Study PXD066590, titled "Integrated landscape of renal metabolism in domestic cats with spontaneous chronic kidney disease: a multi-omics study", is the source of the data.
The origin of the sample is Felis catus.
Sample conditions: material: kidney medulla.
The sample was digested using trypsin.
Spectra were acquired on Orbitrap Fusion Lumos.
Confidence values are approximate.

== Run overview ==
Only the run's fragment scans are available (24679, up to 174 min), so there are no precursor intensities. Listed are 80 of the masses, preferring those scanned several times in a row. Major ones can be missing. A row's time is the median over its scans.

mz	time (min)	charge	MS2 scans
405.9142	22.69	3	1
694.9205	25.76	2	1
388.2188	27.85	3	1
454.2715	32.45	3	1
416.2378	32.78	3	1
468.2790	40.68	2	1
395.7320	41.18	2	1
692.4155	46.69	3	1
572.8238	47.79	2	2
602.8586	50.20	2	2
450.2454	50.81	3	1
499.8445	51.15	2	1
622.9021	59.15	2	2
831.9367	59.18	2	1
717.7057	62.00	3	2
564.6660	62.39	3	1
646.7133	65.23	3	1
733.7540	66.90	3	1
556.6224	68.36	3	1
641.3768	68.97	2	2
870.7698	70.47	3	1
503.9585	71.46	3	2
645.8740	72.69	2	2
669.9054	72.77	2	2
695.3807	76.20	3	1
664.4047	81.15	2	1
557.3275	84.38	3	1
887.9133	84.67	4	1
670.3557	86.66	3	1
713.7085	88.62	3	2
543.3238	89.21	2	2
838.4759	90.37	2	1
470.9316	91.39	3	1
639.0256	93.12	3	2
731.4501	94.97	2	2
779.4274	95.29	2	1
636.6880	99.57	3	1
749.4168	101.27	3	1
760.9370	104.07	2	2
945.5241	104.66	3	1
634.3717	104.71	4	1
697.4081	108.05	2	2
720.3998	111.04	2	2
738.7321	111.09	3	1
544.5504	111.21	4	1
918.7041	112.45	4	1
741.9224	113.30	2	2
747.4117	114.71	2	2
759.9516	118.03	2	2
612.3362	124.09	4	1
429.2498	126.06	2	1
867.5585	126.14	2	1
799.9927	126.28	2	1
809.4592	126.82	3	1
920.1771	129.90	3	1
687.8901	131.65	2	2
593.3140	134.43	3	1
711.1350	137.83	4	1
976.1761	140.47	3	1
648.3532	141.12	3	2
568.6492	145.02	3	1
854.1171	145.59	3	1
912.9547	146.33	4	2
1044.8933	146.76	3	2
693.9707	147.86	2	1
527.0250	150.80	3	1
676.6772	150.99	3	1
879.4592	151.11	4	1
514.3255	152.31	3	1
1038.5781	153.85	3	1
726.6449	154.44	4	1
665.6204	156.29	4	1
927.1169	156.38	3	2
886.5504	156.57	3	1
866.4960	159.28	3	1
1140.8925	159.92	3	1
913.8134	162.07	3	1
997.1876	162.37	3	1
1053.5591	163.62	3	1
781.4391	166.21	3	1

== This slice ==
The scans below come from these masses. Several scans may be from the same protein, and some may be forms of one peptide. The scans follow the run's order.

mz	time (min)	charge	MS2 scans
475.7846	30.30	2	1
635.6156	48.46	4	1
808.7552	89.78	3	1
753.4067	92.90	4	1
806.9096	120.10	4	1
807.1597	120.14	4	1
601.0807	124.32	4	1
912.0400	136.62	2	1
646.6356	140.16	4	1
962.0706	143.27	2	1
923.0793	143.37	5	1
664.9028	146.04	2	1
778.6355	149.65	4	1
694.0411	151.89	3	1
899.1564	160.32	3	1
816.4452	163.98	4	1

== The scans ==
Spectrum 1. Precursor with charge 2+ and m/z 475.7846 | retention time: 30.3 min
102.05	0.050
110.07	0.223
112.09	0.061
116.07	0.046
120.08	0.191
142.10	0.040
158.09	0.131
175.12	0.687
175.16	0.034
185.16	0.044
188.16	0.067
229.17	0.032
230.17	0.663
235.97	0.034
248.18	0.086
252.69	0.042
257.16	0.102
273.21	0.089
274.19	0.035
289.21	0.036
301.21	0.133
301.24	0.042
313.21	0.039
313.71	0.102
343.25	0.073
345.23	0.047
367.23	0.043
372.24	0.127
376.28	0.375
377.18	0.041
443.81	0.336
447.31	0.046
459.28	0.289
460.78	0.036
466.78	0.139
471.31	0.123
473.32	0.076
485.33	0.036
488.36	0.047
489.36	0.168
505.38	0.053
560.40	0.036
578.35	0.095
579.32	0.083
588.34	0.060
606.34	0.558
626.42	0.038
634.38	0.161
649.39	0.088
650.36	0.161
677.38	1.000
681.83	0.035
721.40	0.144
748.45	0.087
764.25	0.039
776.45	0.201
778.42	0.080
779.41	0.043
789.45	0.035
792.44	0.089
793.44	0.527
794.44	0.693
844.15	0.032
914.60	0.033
Peak labels: y1 = 175.12 | y2 = 274.19 | y3 = 345.23 | y5 = 579.32 | y6 = 650.36 | b1 = 301.21 | b2 = 372.24 | b3 = 459.28 | b4 = 606.34 | b5 = 677.38 | b6 = 776.45 | y1-NH3 = 158.09 | y2-NH3 = 257.16 | b4-H2O = 588.34 | a1 = 273.21 | a4 = 578.35 | a5 = 649.39 | a6 = 748.45 | precursor-H2O++ = 466.78 | int ASFA = 377.18 | R-NH3 immonium = 112.09 | F immonium = 120.08 | intact tag = 230.17
Ranking:
* [+229.1629]-AASFAVR [0.99]
From: POTRA domain-containing protein (SAMM50, A0ABI7YF38)

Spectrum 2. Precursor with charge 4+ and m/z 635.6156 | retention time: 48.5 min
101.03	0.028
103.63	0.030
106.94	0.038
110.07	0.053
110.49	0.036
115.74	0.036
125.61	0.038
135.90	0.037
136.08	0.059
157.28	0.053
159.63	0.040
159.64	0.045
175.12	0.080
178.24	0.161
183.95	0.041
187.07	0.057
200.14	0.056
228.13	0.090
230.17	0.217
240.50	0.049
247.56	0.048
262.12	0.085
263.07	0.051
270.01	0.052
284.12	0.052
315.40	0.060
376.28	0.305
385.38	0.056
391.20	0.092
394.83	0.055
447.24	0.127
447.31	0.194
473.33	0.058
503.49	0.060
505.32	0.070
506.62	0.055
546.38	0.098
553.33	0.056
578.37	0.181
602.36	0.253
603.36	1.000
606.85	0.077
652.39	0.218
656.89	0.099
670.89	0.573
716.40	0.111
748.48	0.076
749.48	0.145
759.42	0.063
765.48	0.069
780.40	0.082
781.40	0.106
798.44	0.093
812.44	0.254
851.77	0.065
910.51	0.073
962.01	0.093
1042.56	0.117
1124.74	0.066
Peak labels: y1 = 376.28 | y2 = 447.31 | y3 = 546.38 | b10++ = 606.85 | b11++ = 670.89 | b14++ = 812.44 | b17++ = 962.01 | int PGE = 284.12 | intact tag = 230.17
Ranking:
* [+229.1629]-AQPARPPPPAQPGEIGEAVAK[+229.1629] [0.90]
From: Sorbin and SH3 domain containing 2 (SORBS2, A0ABI7X4B2)

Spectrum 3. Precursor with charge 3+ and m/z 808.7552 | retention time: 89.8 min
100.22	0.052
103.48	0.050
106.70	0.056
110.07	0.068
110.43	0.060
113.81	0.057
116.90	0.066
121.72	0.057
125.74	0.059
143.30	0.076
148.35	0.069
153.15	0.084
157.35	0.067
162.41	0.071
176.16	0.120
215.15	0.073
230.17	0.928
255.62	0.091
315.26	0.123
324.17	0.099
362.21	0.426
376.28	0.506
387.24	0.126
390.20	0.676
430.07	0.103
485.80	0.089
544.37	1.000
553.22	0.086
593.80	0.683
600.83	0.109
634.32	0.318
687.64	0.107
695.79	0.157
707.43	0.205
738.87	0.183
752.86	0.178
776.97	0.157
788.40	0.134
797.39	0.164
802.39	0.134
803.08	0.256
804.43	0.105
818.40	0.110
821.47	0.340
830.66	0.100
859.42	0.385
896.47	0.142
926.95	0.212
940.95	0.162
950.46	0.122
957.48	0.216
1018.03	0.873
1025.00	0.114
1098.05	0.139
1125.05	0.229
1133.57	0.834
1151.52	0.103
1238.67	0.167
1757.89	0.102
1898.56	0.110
Peak labels: y1 = 376.28 | y3 = 544.37 | y4 = 707.43 | y5 = 821.47 | y9 = 1238.67 | y16++ = 1018.03 | b1 = 390.20 | b3 = 634.32 | b5 = 818.40 | b8++ = 593.80 | b11++ = 752.86 | b12++ = 802.39 | b13++ = 859.42 | b14++ = 940.95 | b16++ = 1025.00 | b6-NH3 = 957.48 | a1 = 362.21 | precursor-NH3+++ = 803.08 | intact tag = 230.17
Ranking:
* [+229.1629]-C[+57.0215]PFPSRPDNGFVNYPAK[+229.1629] [0.99]
From: Beta-2-glycoprotein 1 (APOH, A0ABI7X0U0)

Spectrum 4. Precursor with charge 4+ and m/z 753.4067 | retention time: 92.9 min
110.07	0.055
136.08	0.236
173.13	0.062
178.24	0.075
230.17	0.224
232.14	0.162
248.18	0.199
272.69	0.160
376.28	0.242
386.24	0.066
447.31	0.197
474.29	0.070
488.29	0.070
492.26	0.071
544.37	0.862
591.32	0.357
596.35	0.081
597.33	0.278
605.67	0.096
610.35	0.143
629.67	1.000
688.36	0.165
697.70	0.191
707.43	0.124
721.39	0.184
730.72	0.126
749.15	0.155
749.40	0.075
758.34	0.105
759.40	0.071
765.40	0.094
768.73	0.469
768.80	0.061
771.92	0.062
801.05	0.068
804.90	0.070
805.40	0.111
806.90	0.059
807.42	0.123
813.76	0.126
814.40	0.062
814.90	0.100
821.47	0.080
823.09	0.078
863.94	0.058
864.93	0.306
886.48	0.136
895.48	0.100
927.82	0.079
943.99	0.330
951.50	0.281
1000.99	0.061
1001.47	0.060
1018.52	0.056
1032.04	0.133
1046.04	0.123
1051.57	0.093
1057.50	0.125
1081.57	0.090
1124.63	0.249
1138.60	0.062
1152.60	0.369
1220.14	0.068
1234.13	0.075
Against scan 3, this peptide measures about 586.35 Da heavier. Recurring here: that scan's y1, y3, y4 and y5. Shifted by that mass, divided by the ion's charge: that scan's b11++ to 1046.04 (b14++ here), b13++ to 1152.60 (b16++ here), b14++ to 1234.13 (b17++ here).
Peak labels: y1 = 376.28 | y2 = 447.31 | y3 = 544.37 | y3++ = 272.69 | y4 = 707.43 | y5 = 821.47 | y8 = 1124.63 | y16++ = 1018.52 | b4++ = 488.29 | b6++ = 610.35 | b11++ = 886.48 | b11+++ = 591.32 | b12++ = 943.99 | b12+++ = 629.67 | b14++ = 1046.04 | b14+++ = 697.70 | b15+++ = 730.72 | b16++ = 1152.60 | b16+++ = 768.73 | b17++ = 1234.13 | b17+++ = 823.09 | b9-NH3++ = 771.92 | precursor-NH3++++ = 749.15 | Y immonium = 136.08 | intact tag = 230.17 | precursor-NH3++++ isotope = 749.40
Ranking:
* [+229.1629]-EVK[+229.1629]C[+57.0215]PFPSRPDN[+0.9840]GFVNYPAK[+229.1629] [0.98]
From: Beta-2-glycoprotein 1 (APOH, A0ABI7X0U0)

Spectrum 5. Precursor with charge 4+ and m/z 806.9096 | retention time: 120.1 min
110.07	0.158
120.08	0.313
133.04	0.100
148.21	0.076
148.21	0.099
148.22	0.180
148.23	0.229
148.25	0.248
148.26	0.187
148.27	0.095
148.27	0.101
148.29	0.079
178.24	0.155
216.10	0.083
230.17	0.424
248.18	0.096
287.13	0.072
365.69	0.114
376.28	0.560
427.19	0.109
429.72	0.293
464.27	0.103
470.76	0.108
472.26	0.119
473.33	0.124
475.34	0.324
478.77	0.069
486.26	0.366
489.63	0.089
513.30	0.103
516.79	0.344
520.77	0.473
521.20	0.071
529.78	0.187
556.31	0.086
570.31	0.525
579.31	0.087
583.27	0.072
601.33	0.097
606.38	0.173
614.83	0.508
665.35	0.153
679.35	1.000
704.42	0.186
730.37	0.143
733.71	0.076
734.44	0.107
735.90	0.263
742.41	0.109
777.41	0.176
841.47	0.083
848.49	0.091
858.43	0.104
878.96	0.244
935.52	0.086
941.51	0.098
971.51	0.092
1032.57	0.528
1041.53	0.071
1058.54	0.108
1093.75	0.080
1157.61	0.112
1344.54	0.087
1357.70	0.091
Peak labels: y1 = 376.28 | y2 = 475.34 | y3 = 606.38 | y4 = 734.44 | y5 = 848.49 | y6 = 935.52 | y7 = 1032.57 | y7++ = 516.79 | b2 = 464.27 | b3 = 601.33 | b4 = 730.37 | b4++ = 365.69 | b5 = 858.43 | b5++ = 429.72 | b6 = 971.51 | b6++ = 486.26 | b7 = 1058.54 | b7++ = 529.78 | b8 = 1157.61 | b8++ = 579.31 | b9++ = 614.83 | b10 = 1357.70 | b10++ = 679.35 | b11++ = 735.90 | b14++ = 878.96 | b7-NH3 = 1041.53 | b7-H2O++ = 520.77 | b8-H2O++ = 570.31 | b12-H2O++ = 777.41 | int TN = 216.10 | int TNA = 287.13 | int PSNQ = 427.19 | H immonium = 110.07 | F immonium = 120.08 | C(cam) immonium = 133.04 | intact tag = 230.17
Ranking:
* [+229.1629]-AYHEQLSVAEITNAC[+57.0215]FEPSNQMVK[+229.1629] [0.99]
From: a variant or close relative of Tubulin alpha 1c (A0ABI7ZID2)

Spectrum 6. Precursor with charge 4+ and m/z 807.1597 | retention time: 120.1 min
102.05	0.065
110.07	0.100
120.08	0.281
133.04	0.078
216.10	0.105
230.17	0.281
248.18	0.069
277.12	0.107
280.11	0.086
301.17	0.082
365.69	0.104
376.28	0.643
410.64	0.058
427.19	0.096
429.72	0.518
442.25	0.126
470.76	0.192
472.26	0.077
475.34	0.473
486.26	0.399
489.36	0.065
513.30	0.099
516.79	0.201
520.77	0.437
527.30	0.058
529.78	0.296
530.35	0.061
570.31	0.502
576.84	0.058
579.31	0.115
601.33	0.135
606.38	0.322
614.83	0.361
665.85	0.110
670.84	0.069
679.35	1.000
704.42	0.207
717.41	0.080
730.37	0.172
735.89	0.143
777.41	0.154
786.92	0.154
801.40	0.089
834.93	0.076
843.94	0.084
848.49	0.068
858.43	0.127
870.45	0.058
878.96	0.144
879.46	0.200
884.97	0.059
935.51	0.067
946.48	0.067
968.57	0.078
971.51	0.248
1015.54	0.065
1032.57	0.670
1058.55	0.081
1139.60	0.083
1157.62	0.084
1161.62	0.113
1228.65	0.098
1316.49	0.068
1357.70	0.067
Peak labels: y1 = 376.28 | y2 = 475.34 | y3 = 606.38 | y5 = 848.49 | y6 = 935.51 | y7 = 1032.57 | y7++ = 516.79 | y8 = 1161.62 | b3 = 601.33 | b3++ = 301.17 | b4 = 730.37 | b4++ = 365.69 | b5 = 858.43 | b5++ = 429.72 | b6 = 971.51 | b6++ = 486.26 | b7 = 1058.55 | b7++ = 529.78 | b8 = 1157.62 | b8++ = 579.31 | b9 = 1228.65 | b9++ = 614.83 | b10 = 1357.70 | b10++ = 679.35 | b11++ = 735.89 | b14++ = 878.96 | y4-NH3 = 717.41 | y7-NH3 = 1015.54 | b7-H2O++ = 520.77 | b8-H2O = 1139.60 | b8-H2O++ = 570.31 | b10-NH3++ = 670.84 | b12-H2O++ = 777.41 | b13-NH3++ = 834.93 | b14-NH3++ = 870.45 | int TN = 216.10 | int FE = 277.12 | int PSNQ = 427.19 | E immonium = 102.05 | H immonium = 110.07 | F immonium = 120.08 | C(cam) immonium = 133.04 | intact tag = 230.17 | b14++ isotope = 879.46
Ranking:
* [+229.1629]-AYHEQLSVAEITNAC[+57.0215]FEPSNQMVK[+229.1629] via the M+1 peak [0.99]
From: a variant or close relative of Tubulin alpha 1c (A0ABI7ZID2)

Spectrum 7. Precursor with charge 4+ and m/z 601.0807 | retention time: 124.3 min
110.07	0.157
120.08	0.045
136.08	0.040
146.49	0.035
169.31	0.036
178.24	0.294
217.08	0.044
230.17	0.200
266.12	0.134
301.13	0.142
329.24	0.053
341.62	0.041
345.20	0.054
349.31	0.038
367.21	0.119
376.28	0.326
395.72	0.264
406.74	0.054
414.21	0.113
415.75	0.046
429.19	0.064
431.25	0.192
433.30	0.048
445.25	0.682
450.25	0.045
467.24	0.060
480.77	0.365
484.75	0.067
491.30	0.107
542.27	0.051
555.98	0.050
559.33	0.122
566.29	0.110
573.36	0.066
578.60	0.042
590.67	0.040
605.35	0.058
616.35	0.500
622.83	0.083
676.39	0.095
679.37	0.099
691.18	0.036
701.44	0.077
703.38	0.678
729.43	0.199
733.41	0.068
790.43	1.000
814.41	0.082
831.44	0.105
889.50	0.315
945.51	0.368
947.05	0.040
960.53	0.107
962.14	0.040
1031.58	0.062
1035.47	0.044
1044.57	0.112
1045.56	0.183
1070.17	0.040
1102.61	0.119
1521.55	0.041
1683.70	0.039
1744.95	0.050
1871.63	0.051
Peak labels: y1 = 376.28 | y2 = 491.30 | y4 = 703.38 | y5 = 831.44 | y6++ = 484.75 | y7++ = 566.29 | y8++ = 622.83 | y9++ = 679.37 | b1 = 329.24 | b3 = 559.33 | b4 = 616.35 | b5 = 729.43 | b7 = 945.51 | b8 = 1044.57 | y5-NH3 = 814.41 | a5 = 701.44 | int LYH = 414.21 | int YHQ = 429.19 | int LYHQ = 542.27 | H immonium = 110.07 | Y immonium = 136.08 | intact tag = 230.17
Ranking:
* [+229.1629]-VTEGLTDVILYHQPDDK[+229.1629] [0.99]
From: Synaptotagmin binding cytoplasmic RNA interacting protein (SYNCRIP, A0ABI7Y5X3)

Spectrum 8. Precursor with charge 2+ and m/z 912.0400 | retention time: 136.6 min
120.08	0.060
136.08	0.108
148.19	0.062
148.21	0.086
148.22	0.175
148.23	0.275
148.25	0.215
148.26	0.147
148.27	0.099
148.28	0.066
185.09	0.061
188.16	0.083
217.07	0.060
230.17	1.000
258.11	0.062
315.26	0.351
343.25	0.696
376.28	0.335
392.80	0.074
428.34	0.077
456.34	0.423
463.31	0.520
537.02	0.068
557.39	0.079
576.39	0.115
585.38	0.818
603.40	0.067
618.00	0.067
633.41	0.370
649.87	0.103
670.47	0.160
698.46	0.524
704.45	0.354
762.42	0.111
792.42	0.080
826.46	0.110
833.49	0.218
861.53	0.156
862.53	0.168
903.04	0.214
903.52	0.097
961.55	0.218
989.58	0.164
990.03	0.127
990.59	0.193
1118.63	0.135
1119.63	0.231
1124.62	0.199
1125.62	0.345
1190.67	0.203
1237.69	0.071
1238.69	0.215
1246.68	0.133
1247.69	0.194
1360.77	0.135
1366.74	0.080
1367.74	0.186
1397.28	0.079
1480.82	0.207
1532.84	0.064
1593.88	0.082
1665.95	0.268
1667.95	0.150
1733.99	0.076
Peak labels: y1 = 376.28 | y2 = 463.31 | y3 = 576.39 | y4 = 633.41 | y5 = 704.45 | y6 = 833.49 | y7 = 961.55 | y8 = 1124.62 | y9 = 1237.69 | y10 = 1366.74 | b1 = 343.25 | b2 = 456.34 | b3 = 585.38 | b4 = 698.46 | b5 = 861.53 | b6 = 989.58 | b7 = 1118.63 | b9 = 1246.68 | a1 = 315.26 | a2 = 428.34 | a3 = 557.39 | a4 = 670.47 | precursor-NH3++ = 903.04 | int QE = 258.11 | Y immonium = 136.08 | intact tag = 230.17 | b5 isotope = 862.53 | b6 isotope = 990.59 | b7 isotope = 1119.63 | y8 isotope = 1125.62 | y9 isotope = 1238.69 | b9 isotope = 1247.69 | y10 isotope = 1367.74
Ranking:
* [+229.1629]-LIELYQEAGISK[+229.1629] via the M+1 peak [0.99]
From: Transaldolase (TALDO1, A0ABI7W701)

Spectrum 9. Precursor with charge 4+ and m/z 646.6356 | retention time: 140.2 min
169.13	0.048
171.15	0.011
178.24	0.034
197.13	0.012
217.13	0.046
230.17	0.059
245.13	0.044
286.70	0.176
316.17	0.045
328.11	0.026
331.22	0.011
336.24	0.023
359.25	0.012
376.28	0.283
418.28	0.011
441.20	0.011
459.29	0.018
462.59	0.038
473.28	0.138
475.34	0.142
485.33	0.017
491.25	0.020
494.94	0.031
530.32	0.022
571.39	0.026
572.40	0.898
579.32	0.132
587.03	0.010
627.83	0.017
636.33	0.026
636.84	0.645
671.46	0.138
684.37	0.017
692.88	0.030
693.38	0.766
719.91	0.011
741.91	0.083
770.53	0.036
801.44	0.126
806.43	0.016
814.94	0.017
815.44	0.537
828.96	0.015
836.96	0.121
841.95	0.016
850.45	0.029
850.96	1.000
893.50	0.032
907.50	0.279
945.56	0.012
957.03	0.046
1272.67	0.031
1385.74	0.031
Peak labels: y1 = 376.28 | y2 = 475.34 | y3 = 572.40 | y3++ = 286.70 | y4 = 671.46 | y4++ = 336.24 | y5 = 770.53 | b1 = 331.22 | b2 = 491.25 | b4 = 945.56 | b4++ = 473.28 | b6++ = 579.32 | b7 = 1272.67 | b7++ = 636.84 | b8 = 1385.74 | b8++ = 693.38 | b9++ = 741.91 | b10++ = 815.44 | b11++ = 850.96 | b12++ = 907.50 | b13++ = 957.03 | y1-NH3 = 359.25 | b7-H2O++ = 627.83 | b8-H2O++ = 684.37 | b10-H2O++ = 806.43 | b11-H2O++ = 841.95 | int VP-CO = 169.13 | int VP = 197.13 | int PF-CO = 217.13 | int PF = 245.13 | int PFA = 316.17 | int PDD = 328.11 | int PDDL = 441.20 | intact tag = 230.17
Ranking:
* [+229.1629]-TC[+57.0215]PK[+229.1629]PDDLPFAIVVPVK[+229.1629] [0.99]
From: Beta-2-glycoprotein 1 (APOH, A0ABI7X0U0)

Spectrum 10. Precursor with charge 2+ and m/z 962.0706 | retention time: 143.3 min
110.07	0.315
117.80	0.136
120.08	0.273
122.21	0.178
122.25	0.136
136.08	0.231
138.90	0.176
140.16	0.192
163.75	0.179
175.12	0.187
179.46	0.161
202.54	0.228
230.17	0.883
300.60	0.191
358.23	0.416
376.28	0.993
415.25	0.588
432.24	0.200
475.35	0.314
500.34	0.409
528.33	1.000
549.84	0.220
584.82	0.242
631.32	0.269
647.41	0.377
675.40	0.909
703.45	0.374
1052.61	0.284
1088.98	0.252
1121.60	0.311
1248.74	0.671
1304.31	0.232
Peak labels: y1 = 376.28 | y2 = 475.35 | y4 = 703.45 | y7 = 1052.61 | y9 = 1248.74 | b1 = 358.23 | b2 = 415.25 | b3 = 528.33 | b4 = 675.40 | a3 = 500.34 | a4 = 647.41 | F immonium = 120.08 | Y immonium = 136.08 | intact tag = 230.17
Ranking:
* [+229.1629]-QGIFPVSYVEVVK[+229.1629] [0.99]
From: Sorbin and SH3 domain containing 2 (SORBS2, A0ABI7X4B2)

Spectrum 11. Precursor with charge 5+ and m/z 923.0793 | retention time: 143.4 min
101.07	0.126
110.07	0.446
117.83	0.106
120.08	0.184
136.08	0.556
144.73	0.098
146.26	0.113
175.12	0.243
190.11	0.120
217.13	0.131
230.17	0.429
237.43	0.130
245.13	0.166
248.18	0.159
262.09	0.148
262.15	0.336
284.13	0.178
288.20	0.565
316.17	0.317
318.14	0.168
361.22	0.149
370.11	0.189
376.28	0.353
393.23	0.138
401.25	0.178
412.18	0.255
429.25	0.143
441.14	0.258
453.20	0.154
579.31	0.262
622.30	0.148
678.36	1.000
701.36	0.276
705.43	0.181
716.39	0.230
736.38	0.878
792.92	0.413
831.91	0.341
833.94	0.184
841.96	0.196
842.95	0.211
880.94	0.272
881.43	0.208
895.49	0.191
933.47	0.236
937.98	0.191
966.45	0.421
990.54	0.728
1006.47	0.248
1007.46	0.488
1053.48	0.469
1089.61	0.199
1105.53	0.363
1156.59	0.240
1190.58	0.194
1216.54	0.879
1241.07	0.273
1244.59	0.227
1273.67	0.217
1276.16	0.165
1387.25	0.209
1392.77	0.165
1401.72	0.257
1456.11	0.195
Peak labels: y1 = 175.12 | y2 = 262.15 | y3 = 361.22 | y6 = 678.36 | y8 = 966.45 | y9 = 1053.48 | y10 = 1216.54 | b2 = 262.09 | b4 = 716.39 | b8 = 1156.59 | b11++ = 736.38 | b12++ = 792.92 | b13-NH3++ = 833.94 | int PGE = 284.13 | int PFA = 316.17 | int PGY = 318.14 | int PGEQ = 412.18 | int LPFA = 429.25 | Q immonium = 101.07 | F immonium = 120.08 | Y immonium = 136.08 | intact tag = 230.17
Ranking:
* TC[+57.0215]PK[+229.1629]PDDLPFAIVVPVK[+229.1629]ASYDPGEQIVYSC[+57.0215]QPGYVSR [0.90]
From: Beta-2-glycoprotein 1 (APOH, A0ABI7X0U0)

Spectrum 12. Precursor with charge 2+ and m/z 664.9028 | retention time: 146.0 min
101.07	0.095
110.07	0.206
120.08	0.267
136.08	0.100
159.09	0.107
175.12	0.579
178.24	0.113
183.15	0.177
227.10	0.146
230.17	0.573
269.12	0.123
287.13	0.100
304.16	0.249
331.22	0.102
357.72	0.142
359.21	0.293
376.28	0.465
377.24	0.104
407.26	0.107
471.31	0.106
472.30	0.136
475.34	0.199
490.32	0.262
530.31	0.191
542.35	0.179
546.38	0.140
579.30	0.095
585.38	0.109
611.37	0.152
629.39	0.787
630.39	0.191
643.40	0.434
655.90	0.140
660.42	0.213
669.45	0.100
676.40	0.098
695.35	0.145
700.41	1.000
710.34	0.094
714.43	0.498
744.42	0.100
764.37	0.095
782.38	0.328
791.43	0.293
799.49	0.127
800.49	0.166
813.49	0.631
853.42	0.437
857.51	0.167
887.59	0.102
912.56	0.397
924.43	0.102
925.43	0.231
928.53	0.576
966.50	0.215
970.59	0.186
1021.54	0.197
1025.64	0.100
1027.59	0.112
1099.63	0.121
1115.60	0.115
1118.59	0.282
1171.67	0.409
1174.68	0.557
Peak labels: y1 = 175.12 | y2 = 304.16 | y5 = 629.39 | y6 = 744.42 | y7 = 857.51 | y8 = 970.59 | b1 = 359.21 | b2 = 472.30 | b3 = 585.38 | b4 = 700.41 | b5 = 813.49 | b6 = 912.56 | b7 = 1025.64 | y2-NH3 = 287.13 | a1 = 331.22 | precursor-H2O++ = 655.90 | intact tag = 230.17
Ranking:
* [+229.1629]-EIIDLVLER [0.99]
From: a variant or close relative of Tubulin alpha 1c (A0ABI7ZID2)
Further peaks fit a co-eluting peptide: [+229.1629]-ATAGLAVDVIASSFGQTR, 3+, precursor 665.04. Ions: b4 = 530.31 | b5 = 643.40 | y6 = 695.35 | b6 = 714.43 | y7 = 782.38 | y8 = 853.42 | b8 = 928.53 | y9 = 966.50 | b9 = 1027.59

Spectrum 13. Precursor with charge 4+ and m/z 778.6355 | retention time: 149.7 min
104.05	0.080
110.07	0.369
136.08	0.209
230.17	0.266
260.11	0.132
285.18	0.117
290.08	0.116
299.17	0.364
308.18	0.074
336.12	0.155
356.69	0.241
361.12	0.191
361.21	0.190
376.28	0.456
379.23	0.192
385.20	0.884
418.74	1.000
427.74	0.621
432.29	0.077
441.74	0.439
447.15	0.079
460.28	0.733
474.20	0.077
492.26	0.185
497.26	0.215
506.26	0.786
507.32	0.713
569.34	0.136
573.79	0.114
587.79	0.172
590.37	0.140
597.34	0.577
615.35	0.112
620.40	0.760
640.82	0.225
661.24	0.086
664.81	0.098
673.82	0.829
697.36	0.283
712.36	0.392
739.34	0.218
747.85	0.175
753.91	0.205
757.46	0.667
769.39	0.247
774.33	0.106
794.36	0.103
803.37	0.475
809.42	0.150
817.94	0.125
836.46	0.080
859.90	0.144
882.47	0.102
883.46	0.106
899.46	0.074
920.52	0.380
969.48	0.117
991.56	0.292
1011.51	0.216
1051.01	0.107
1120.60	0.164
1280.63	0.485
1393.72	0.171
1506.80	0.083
Peak labels: no ion series assigned
Ranking: no peptide assigned

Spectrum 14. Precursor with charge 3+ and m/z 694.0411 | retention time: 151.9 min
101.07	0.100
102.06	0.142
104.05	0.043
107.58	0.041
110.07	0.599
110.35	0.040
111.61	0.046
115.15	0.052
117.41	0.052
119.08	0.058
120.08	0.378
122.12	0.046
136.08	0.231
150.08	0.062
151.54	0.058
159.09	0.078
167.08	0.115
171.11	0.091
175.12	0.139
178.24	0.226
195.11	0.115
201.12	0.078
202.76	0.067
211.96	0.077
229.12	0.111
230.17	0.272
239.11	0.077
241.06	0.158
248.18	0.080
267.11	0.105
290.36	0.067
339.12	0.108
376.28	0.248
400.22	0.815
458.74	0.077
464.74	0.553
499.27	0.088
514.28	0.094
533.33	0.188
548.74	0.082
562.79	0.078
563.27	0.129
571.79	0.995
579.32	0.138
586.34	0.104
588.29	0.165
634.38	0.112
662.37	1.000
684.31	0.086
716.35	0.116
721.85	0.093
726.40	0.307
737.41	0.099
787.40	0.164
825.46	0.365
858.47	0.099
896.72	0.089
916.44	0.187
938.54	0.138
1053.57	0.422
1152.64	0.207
Peak labels: y1 = 175.12 | y5 = 579.32 | y6 = 726.40 | y7 = 825.46 | y8 = 938.54 | y9 = 1053.57 | y10 = 1152.64 | b3 = 533.33 | b4 = 662.37 | b5++ = 400.22 | b6++ = 464.74 | b7++ = 514.28 | b8++ = 571.79 | b8-H2O++ = 562.79 | a4 = 634.38 | int VE-CO = 201.12 | int VE = 229.12 | int EH-CO = 239.11 | int EH = 267.11 | E immonium = 102.06 | H immonium = 110.07 | F immonium = 120.08 | intact tag = 230.17
Ranking:
* [+229.1629]-FGVEHEVDIVFASFVR [0.99]
From: Pyruvate kinase (PKLR, A0ABI7WY60)

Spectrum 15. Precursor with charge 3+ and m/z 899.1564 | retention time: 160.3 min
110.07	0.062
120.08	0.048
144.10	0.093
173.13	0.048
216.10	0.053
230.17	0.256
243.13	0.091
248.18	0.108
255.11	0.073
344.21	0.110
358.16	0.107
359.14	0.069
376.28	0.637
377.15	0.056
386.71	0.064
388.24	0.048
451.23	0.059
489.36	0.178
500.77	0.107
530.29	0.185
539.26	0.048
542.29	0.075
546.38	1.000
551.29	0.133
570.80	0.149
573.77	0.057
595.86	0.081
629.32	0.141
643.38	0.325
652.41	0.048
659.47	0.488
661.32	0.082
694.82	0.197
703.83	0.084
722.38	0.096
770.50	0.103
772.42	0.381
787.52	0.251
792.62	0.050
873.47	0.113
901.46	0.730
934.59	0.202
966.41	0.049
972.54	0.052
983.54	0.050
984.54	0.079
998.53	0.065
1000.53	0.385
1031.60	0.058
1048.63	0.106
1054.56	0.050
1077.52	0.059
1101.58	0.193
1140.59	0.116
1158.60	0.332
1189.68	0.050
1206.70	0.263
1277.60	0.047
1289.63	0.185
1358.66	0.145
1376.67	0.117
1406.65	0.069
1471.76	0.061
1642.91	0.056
Peak labels: y1 = 376.28 | y2 = 489.36 | y3 = 546.38 | y4 = 659.47 | y5 = 787.52 | y6 = 934.59 | y7 = 1048.63 | y9 = 1206.70 | b1 = 344.21 | b2 = 530.29 | b3 = 643.38 | b4 = 772.42 | b5 = 901.46 | b6 = 1000.53 | b7 = 1101.58 | b8 = 1158.60 | b9 = 1289.63 | b10 = 1376.67 | y5-NH3 = 770.50 | y7-NH3 = 1031.60 | y9-NH3 = 1189.68 | b8-H2O = 1140.59 | b10-H2O = 1358.66 | b11-H2O = 1471.76 | a5 = 873.47 | a6 = 972.54 | int TN = 216.10 | int IE = 243.13 | int EEV = 358.16 | F immonium = 120.08 | intact tag = 230.17
Ranking:
* [+229.1629]-NWIEEVTGMSIGTNFQLGLK[+229.1629] [0.99]
From: Calponin (CNN3, A0ABI7Y7Y3)

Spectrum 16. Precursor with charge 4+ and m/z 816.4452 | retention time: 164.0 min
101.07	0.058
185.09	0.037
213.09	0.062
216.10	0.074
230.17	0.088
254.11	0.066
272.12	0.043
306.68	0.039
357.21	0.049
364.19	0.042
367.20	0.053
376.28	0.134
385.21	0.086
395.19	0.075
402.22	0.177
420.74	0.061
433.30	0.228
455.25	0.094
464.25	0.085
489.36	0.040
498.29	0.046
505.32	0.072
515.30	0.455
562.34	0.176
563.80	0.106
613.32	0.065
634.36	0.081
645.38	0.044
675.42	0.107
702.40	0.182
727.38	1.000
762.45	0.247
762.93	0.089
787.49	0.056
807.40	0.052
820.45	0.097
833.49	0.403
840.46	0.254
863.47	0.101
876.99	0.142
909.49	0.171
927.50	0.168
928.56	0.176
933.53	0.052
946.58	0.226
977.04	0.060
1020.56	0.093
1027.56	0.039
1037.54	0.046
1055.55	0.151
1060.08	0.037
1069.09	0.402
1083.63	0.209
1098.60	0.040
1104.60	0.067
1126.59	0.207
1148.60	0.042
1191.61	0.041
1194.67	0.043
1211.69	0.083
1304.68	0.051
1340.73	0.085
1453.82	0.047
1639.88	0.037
Peak labels: y1 = 376.28 | y2 = 433.30 | y3 = 562.34 | y4 = 675.42 | y5 = 762.45 | y6 = 833.49 | y7 = 946.58 | y8 = 1083.63 | y9 = 1211.69 | y10 = 1340.73 | y11 = 1453.82 | y12++ = 762.93 | y13 = 1639.88 | y13++ = 820.45 | y14++ = 876.99 | y15++ = 933.53 | y16++ = 977.04 | y17++ = 1020.56 | y18++ = 1069.09 | y19++ = 1104.60 | b2 = 402.22 | b3 = 515.30 | b5 = 727.38 | b6 = 840.46 | b7 = 927.50 | b8 = 1055.55 | b9 = 1126.59 | y7-H2O = 928.56 | y9-NH3 = 1194.67 | y18-H2O++ = 1060.08 | b7-H2O = 909.49 | b8-H2O = 1037.54 | a8 = 1027.56 | a9 = 1098.60 | int PS = 185.09 | int PD = 213.09 | int SQ = 216.10 | int PSS-H2O = 254.11 | int PSS = 272.12 | int PSSL = 385.21 | int PSSLL = 498.29 | int PSSLLD = 613.32 | Q immonium = 101.07 | intact tag = 230.17
Ranking:
* [+229.1629]-GDIPDLSQAPSSLLDALEQHLASLEGK[+229.1629] [0.99]
From: ENTH domain-containing protein (PICALM, A0ABI7YYW7)

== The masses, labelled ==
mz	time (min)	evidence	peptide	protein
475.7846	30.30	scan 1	[+229.1629]-AASFAVR	SAMM50
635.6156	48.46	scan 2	[+229.1629]-AQPARPPPPAQPGEIGEAVAK[+229.1629]	SORBS2
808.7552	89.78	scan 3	[+229.1629]-C[+57.0215]PFPSRPDNGFVNYPAK[+229.1629]	APOH
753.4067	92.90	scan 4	[+229.1629]-EVK[+229.1629]C[+57.0215]PFPSRPDN[+0.9840]GFVNYPAK[+229.1629]	APOH
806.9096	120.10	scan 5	[+229.1629]-AYHEQLSVAEITNAC[+57.0215]FEPSNQMVK[+229.1629]	a variant or close relative of Tubulin alpha 1c (A0ABI7ZID2)
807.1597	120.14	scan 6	[+229.1629]-AYHEQLSVAEITNAC[+57.0215]FEPSNQMVK[+229.1629] via the M+1 peak	a variant or close relative of Tubulin alpha 1c (A0ABI7ZID2)
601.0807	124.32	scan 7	[+229.1629]-VTEGLTDVILYHQPDDK[+229.1629]	SYNCRIP
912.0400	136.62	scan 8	[+229.1629]-LIELYQEAGISK[+229.1629] via the M+1 peak	TALDO1
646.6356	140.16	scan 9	[+229.1629]-TC[+57.0215]PK[+229.1629]PDDLPFAIVVPVK[+229.1629]	APOH
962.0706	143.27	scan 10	[+229.1629]-QGIFPVSYVEVVK[+229.1629]	SORBS2
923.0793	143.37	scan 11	TC[+57.0215]PK[+229.1629]PDDLPFAIVVPVK[+229.1629]ASYDPGEQIVYSC[+57.0215]QPGYVSR	APOH
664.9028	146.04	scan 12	[+229.1629]-EIIDLVLER	a variant or close relative of Tubulin alpha 1c (A0ABI7ZID2)
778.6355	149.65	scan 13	unknown	-
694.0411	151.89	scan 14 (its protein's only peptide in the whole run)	[+229.1629]-FGVEHEVDIVFASFVR	PKLR (rests on one peptide)
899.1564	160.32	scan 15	[+229.1629]-NWIEEVTGMSIGTNFQLGLK[+229.1629]	CNN3
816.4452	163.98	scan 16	[+229.1629]-GDIPDLSQAPSSLLDALEQHLASLEGK[+229.1629]	PICALM

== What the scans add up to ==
- Scans 2 and 10: 2 peptides of Sorbin and SH3 domain containing 2 (SORBS2, A0ABI7X4B2). These scans cover residues 1329-1349 and 1389-1401 of its 1504 residues.
- Scans 3, 4, 9 and 11: 4 peptides of Beta-2-glycoprotein 1 (APOH, A0ABI7X0U0). These scans cover residues 22-58 and 202-221 of its 345 residues.
- Scans 5, 6 and 12: 2 peptides of Tubulin alpha 1c (A0ABI7ZID2) or of its close relatives.